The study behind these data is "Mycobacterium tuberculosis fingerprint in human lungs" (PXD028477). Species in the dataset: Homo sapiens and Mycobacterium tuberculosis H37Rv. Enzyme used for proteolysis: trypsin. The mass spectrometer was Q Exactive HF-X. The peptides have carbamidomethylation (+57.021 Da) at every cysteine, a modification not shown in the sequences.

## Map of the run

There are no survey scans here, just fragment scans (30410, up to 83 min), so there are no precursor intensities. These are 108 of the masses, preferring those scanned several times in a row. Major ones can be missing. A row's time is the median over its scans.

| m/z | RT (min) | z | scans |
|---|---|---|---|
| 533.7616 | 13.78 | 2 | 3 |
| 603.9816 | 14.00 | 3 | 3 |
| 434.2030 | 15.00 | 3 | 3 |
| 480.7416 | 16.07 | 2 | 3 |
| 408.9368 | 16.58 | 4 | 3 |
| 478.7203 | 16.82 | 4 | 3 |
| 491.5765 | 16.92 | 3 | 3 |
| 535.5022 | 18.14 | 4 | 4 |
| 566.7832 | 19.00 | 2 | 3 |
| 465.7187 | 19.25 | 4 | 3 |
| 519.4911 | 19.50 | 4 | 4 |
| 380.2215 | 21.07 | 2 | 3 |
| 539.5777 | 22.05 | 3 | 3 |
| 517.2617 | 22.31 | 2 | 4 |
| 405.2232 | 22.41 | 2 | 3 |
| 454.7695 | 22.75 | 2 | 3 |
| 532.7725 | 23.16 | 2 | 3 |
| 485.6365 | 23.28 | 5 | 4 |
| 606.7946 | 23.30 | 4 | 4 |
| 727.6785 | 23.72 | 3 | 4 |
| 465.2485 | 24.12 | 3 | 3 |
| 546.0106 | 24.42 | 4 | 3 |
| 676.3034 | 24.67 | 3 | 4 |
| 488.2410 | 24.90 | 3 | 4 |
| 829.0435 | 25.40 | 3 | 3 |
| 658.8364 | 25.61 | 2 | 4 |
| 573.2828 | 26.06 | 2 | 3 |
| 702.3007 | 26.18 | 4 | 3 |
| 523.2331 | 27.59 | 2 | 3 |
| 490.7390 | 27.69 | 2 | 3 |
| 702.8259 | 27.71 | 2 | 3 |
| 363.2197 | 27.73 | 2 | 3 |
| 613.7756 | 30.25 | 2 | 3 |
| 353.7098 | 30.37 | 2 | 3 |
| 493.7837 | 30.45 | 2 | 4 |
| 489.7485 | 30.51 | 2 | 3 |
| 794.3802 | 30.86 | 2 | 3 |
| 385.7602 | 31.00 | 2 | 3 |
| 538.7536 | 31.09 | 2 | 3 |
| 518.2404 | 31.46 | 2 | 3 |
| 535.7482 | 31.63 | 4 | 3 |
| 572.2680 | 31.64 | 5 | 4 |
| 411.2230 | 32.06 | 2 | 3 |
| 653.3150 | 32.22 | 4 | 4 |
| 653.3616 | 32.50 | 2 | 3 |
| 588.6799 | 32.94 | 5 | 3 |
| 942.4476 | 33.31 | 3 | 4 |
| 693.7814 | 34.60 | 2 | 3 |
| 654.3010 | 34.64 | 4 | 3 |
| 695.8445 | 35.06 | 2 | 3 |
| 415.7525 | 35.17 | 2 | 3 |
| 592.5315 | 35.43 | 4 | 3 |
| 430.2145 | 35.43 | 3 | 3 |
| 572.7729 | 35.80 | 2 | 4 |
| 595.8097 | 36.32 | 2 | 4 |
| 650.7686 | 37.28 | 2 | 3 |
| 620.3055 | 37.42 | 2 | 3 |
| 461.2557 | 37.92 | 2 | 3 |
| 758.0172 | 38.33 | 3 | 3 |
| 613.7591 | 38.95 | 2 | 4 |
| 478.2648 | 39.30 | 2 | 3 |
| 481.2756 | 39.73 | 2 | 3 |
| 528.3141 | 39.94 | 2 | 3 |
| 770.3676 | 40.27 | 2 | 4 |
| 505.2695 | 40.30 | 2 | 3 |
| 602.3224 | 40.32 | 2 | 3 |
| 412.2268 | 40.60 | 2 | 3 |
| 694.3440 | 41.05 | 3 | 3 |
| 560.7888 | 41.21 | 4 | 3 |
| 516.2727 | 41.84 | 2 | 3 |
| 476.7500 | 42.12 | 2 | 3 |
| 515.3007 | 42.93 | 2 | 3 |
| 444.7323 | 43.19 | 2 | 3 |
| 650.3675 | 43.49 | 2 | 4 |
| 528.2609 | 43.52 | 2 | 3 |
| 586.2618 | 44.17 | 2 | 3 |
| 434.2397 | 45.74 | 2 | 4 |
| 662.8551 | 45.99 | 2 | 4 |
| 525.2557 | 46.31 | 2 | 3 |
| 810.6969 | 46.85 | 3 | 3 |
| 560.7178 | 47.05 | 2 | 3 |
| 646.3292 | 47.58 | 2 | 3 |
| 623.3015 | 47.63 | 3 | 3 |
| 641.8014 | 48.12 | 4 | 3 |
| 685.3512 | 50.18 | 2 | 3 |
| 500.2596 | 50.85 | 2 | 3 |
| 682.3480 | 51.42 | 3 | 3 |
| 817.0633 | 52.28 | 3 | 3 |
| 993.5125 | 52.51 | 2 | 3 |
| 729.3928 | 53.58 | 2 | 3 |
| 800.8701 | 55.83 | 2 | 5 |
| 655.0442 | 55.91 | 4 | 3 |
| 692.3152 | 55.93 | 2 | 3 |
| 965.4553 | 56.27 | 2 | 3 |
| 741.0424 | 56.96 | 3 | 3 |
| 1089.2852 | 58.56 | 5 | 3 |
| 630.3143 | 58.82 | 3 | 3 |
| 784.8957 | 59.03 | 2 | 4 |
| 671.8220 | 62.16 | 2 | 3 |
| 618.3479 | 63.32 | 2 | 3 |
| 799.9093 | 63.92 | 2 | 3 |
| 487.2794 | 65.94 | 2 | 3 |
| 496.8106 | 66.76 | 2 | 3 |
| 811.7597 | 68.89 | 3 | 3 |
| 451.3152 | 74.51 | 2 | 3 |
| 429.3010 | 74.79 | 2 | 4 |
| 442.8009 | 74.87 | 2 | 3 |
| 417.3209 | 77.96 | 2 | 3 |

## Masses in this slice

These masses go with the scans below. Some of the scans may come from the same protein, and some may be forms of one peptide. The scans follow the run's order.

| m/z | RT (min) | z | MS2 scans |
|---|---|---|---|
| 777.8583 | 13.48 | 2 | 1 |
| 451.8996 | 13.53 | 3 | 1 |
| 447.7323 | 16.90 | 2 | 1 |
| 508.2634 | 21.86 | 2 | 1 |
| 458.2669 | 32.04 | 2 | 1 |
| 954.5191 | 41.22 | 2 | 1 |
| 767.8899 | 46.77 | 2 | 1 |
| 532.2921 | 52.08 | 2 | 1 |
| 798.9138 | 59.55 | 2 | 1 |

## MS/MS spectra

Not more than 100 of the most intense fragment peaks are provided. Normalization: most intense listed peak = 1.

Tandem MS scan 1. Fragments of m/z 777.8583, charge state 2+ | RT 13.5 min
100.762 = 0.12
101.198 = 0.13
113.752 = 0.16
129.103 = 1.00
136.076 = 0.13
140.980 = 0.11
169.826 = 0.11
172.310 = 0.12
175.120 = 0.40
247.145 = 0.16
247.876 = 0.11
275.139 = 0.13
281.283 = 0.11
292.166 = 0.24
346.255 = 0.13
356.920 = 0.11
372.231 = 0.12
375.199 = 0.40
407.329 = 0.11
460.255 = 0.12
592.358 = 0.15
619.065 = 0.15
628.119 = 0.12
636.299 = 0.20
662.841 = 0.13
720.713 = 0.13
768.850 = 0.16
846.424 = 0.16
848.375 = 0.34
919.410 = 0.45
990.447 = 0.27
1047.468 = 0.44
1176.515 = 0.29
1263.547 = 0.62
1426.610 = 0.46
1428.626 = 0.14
Assignments:
y13	1263.547
y14	1426.610
y9	919.410
y11	1047.468
y3	375.199
y1	175.120
y8	848.375
y12	1176.515
y10	990.447
b2	292.166
b6	636.299
parent-H2O++	768.850
b2-NH3	275.139
immonium Y	136.076
Candidate: KYSEGAAAGTEDAER
P(correct): 99%
Protein: ESX-1 secretion-associated protein EspA (espA, P9WJE1)

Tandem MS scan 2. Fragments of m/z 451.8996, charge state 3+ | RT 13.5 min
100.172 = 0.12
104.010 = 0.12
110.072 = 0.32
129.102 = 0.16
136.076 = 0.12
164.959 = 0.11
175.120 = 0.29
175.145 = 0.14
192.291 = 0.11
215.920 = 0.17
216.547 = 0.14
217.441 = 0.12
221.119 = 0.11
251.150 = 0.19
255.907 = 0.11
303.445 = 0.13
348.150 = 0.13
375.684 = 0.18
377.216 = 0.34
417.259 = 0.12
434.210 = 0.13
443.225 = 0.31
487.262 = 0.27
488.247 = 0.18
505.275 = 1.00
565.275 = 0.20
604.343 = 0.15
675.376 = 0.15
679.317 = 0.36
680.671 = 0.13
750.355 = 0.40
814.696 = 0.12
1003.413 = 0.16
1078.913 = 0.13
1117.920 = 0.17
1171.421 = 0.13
Assignments:
y4	505.275
b7	750.355
b6	679.317
y3	377.216
immonium H	110.072
y1	175.120
y4-H2O	487.262
b5	565.275
b2	251.150
y4-NH3	488.247
b7++	375.684
y6	675.376
y5	604.343
Candidate: IHDQANAVQTTR
P(correct): 99%
Protein: ESX-1 secretion-associated protein EspA (espA, P9WJE1)

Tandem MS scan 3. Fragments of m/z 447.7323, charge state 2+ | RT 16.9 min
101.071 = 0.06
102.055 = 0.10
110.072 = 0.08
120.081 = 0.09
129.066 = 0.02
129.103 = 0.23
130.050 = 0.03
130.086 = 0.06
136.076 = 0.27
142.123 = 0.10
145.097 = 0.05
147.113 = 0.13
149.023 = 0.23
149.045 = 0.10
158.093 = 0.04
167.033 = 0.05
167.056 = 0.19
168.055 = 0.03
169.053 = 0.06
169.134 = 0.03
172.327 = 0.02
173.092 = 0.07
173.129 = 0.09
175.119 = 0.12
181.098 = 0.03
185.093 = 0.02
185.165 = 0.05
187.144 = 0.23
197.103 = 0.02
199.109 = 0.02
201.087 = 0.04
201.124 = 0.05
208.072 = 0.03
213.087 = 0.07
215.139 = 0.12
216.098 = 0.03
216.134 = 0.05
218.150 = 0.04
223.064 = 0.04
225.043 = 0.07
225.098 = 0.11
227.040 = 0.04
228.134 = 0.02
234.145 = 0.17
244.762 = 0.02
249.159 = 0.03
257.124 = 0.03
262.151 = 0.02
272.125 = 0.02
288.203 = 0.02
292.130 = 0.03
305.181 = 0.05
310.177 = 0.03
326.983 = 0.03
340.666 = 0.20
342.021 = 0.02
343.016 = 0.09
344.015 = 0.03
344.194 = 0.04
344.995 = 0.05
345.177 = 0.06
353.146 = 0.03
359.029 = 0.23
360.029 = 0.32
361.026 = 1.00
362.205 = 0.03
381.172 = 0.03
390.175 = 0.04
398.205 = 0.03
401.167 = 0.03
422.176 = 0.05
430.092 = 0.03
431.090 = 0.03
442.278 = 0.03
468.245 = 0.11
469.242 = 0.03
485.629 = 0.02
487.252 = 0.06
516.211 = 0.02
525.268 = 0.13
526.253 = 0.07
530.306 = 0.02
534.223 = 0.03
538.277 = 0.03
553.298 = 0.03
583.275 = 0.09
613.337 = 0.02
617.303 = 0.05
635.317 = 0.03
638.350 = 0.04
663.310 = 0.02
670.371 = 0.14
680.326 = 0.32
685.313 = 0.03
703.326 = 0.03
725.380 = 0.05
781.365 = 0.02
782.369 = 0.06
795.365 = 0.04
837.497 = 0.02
Assignments:
y6	680.326
immonium Y	136.076
y1-H2O	129.103
a2	187.144
y6++	340.666
y1	147.113
b2	215.139
y4	468.245
y5	583.275
y1-NH3	130.086
y2-NH3	201.124
y3	305.181
y2	218.150
internal PDYSA	534.223
y7	781.365
Candidate: ITPDYSAK
P(correct): 99%
Protein: Probable arabinosyltransferase B (embB, P9WNL7)

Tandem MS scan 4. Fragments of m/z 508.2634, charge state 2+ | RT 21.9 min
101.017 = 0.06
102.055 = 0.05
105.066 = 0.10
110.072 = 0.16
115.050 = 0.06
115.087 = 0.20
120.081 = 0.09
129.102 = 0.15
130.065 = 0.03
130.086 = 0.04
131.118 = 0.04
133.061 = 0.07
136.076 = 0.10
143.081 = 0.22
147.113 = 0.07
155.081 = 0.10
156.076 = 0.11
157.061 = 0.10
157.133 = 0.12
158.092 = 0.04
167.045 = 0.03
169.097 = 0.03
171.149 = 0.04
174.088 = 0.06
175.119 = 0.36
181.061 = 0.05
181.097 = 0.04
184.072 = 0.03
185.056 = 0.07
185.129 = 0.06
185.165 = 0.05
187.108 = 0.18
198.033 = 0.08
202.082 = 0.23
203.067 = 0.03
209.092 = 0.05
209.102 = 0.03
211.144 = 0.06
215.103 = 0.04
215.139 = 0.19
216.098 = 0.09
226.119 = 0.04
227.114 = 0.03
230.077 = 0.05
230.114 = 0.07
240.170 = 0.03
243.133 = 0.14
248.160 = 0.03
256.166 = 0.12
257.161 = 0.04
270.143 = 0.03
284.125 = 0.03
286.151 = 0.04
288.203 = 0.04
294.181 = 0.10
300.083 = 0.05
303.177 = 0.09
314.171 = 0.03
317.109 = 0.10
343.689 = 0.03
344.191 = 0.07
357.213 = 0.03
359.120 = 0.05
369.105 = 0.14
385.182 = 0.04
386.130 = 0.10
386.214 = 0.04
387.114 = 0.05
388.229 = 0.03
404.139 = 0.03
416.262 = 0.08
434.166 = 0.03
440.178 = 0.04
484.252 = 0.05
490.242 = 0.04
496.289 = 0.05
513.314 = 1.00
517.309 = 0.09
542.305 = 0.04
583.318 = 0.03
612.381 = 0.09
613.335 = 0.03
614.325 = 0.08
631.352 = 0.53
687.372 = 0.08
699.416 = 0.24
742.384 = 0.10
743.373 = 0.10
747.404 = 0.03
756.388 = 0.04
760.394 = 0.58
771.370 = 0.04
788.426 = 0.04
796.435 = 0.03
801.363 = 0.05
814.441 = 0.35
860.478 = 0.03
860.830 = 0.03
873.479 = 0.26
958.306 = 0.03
Assignments:
y4	513.314
y1	175.119
y7	814.441
y6	699.416
b2	202.082
b3	317.109
b4-H2O	386.130
y5	612.381
y3	416.262
b2-NH3	185.056
a2	174.088
b3-NH3	300.083
b4-NH3	387.114
y4-NH3	496.289
y4++	257.161
y2	288.203
y1-NH3	158.092
b4	404.139
b2-H2O	184.072
y7-H2O	796.435
Candidate: SNDSVPQLR
P(correct): 99%
Protein: Triple specificity protein phosphatase PtpB (ptpB, I6WXK4)
Apparently also in the isolation window: AALENTLQR/2 at m/z 508.28, with b2 143.081, b3 256.166, y2 303.177, y4 517.309, y5 631.352, y6 760.394, y7 873.479

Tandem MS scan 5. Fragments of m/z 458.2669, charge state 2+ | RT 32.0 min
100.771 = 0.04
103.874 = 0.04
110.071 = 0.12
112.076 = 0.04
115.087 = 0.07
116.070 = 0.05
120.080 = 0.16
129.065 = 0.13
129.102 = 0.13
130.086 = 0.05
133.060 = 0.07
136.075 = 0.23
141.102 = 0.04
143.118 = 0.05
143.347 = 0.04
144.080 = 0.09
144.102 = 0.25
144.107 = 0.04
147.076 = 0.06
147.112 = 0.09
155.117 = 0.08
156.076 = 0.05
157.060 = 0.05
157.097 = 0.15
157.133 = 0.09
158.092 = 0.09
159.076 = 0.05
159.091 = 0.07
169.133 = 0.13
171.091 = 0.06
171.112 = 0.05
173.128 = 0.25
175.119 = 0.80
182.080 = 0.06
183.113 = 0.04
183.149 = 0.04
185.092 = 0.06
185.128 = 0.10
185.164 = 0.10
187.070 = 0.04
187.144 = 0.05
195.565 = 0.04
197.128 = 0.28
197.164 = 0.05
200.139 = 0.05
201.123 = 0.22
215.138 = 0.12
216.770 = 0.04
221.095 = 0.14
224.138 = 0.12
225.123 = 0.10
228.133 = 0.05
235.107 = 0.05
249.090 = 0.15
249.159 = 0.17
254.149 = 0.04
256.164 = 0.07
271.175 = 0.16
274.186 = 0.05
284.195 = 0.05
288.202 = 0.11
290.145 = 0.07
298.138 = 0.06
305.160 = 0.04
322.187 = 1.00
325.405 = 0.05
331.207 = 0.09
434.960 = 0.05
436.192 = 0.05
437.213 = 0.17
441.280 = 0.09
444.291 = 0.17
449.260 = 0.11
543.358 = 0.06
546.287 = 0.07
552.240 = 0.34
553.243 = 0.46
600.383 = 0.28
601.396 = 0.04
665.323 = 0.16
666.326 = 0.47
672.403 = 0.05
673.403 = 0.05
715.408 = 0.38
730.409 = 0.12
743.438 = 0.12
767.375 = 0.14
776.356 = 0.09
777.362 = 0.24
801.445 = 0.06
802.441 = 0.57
Assignments:
y1	175.119
y8	802.441
y7	715.408
y6	600.383
a2	173.128
b2	201.123
y4	444.291
parent-H2O++	449.260
y1-NH3	158.092
y3	331.207
y5	543.358
b3-H2O	298.138
y2	274.186
b2-H2O	183.113
Candidate: LSDGVLGVR
P(correct): 99%
Protein: Triple specificity protein phosphatase PtpB (ptpB, I6WXK4)

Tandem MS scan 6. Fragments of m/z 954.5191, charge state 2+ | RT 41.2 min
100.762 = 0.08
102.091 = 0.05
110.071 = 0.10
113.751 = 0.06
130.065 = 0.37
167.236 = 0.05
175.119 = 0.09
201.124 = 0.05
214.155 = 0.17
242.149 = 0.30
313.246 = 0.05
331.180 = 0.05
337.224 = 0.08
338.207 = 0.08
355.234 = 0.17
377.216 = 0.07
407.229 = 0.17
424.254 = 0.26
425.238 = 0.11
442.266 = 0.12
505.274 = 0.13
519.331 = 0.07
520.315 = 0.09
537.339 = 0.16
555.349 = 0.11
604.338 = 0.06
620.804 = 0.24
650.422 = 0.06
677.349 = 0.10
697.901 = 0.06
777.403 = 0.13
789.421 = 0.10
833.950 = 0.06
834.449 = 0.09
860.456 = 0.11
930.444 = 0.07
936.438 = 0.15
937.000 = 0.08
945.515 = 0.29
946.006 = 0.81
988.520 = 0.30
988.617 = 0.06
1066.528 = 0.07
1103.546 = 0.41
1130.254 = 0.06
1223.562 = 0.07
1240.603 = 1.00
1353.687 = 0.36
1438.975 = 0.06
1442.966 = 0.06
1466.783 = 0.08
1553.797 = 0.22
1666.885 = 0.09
Relative to scan 2, the neutral mass is about 554.35 Da heavier. The peaks in common include scan 2's y1, y3, y4 and y5.
Assignments:
y11	1240.603
parent-NH3++	946.006
y10	1103.546
y12	1353.687
b2	242.149
y9	988.520
parent-H2O++	945.515
b4-H2O	424.254
y11++	620.804
y14	1553.797
b3	355.234
a2	214.155
b5-H2O	537.339
y14++	777.403
y4	505.274
b4	442.266
y8	860.456
b5	555.349
b4-NH3	425.238
y12++	677.349
y7	789.421
immonium H	110.071
y15++ iso1	834.449
y15	1666.885
y1	175.119
b3-H2O	337.224
b3-NH3	338.207
y13	1466.783
y3	377.216
y11-NH3	1223.562
y15++	833.950
y5	604.338
b6-H2O	650.422
internal IS	201.124
Candidate: QLISLIHDQANAVQTTR
P(correct): 99%
Protein: ESX-1 secretion-associated protein EspA (espA, P9WJE1)

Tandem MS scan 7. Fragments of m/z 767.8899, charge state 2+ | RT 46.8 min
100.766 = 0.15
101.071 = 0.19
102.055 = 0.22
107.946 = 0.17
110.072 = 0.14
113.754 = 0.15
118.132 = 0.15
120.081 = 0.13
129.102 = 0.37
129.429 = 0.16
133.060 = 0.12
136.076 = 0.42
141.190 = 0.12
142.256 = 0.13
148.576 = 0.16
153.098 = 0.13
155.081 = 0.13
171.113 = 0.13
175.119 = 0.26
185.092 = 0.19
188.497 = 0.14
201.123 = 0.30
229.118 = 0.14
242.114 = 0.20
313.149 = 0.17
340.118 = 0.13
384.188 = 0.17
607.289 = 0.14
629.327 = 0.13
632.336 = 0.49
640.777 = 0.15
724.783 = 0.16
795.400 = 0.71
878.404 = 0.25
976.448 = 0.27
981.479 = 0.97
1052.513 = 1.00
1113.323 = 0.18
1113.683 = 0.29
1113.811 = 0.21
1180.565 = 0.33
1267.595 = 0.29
Assignments:
y8	1052.513
y7	981.479
y6	795.400
y5	632.336
immonium Y	136.076
y9	1180.565
y10	1267.595
y1	175.119
immonium E	102.055
internal GPS	242.114
immonium Q	101.071
internal PS	185.092
internal PSQ	313.149
internal PSQA	384.188
internal GP	155.081
b2	171.113
Candidate: IGPSQAWYTENLR
P(correct): 99%
Protein: Probable arabinosyltransferase B (embB, P9WNL7)

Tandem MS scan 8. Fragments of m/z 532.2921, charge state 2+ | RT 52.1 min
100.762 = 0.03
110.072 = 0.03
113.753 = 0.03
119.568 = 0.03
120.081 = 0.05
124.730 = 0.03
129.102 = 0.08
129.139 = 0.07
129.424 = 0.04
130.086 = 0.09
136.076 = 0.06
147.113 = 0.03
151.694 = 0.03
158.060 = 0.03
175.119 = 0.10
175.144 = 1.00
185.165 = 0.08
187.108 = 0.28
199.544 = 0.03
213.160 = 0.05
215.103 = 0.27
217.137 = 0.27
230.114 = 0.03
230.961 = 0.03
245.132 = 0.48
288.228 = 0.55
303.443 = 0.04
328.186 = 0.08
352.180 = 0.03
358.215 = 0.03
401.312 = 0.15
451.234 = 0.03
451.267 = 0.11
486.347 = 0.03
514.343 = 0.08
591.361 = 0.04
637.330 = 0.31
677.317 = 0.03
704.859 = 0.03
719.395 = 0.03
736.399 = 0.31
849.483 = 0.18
Assignments:
y6	736.399
y5	637.330
a2	187.108
b2	215.103
y7	849.483
y3	451.267
y1	175.119
b3	328.186
immonium Y	136.076
Candidate: DVIVADYLR
P(correct): 99%
Protein: Triple specificity protein phosphatase PtpB (ptpB, I6WXK4)

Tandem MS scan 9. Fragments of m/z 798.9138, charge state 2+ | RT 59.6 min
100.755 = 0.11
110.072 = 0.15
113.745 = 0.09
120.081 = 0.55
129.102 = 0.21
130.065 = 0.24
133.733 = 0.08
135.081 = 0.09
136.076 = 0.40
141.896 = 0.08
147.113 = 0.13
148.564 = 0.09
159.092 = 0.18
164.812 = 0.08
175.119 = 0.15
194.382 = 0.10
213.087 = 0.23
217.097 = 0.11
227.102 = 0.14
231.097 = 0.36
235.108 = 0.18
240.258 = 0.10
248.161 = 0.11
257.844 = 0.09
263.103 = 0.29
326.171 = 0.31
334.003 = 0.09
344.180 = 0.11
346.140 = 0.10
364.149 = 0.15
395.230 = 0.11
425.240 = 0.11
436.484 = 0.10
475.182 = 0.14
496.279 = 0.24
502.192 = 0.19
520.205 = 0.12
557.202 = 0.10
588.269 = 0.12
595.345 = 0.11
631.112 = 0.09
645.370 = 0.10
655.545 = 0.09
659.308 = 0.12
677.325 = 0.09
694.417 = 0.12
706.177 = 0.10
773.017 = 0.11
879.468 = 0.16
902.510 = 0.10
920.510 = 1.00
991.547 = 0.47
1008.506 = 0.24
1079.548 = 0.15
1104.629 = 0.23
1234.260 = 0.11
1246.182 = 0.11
Assignments:
y8	920.510
immonium F	120.081
y9	991.547
internal TE	231.097
internal PEV	326.171
b2	263.103
y4	496.279
internal TE-H2O	213.087
y10	1104.629
y1-H2O	129.102
a2	235.108
b3	364.149
b4-H2O	475.182
internal PE	227.102
y1	147.113
y6	694.417
b6-H2O	659.308
b5-H2O	588.269
y5	595.345
y3	395.230
internal PEVV	425.240
internal TEL	344.180
y2	248.161
b3-H2O	346.140
Candidate: FDTELAPEVVTFTK
P(correct): 99%
Protein: Triple specificity protein phosphatase PtpB (ptpB, I6WXK4)

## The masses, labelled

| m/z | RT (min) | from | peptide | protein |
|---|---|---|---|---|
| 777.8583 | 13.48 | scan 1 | KYSEGAAAGTEDAER | espA |
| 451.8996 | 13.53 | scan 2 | IHDQANAVQTTR | espA |
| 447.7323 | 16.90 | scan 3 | ITPDYSAK | embB |
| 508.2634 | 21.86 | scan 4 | SNDSVPQLR | ptpB |
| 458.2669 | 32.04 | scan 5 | LSDGVLGVR | ptpB |
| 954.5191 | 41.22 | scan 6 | QLISLIHDQANAVQTTR | espA |
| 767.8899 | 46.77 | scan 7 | IGPSQAWYTENLR | embB |
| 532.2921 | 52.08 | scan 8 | DVIVADYLR | ptpB |
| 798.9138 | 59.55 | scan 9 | FDTELAPEVVTFTK | ptpB |

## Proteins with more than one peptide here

- Scans 1, 2 and 6: 3 peptides of ESX-1 secretion-associated protein EspA (espA, P9WJE1). These scans cover residues 83-99 and 359-373 of its 392 residues.
- Scans 3 and 7: 2 peptides of Probable arabinosyltransferase B (embB, P9WNL7). These scans cover residues 512-524 and 1014-1021 of its 1098 residues.
- Scans 4, 5, 8 and 9: 4 peptides of Triple specificity protein phosphatase PtpB (ptpB, I6WXK4). These scans cover residues 183-200, 211-224 and 227-235 of its 276 residues.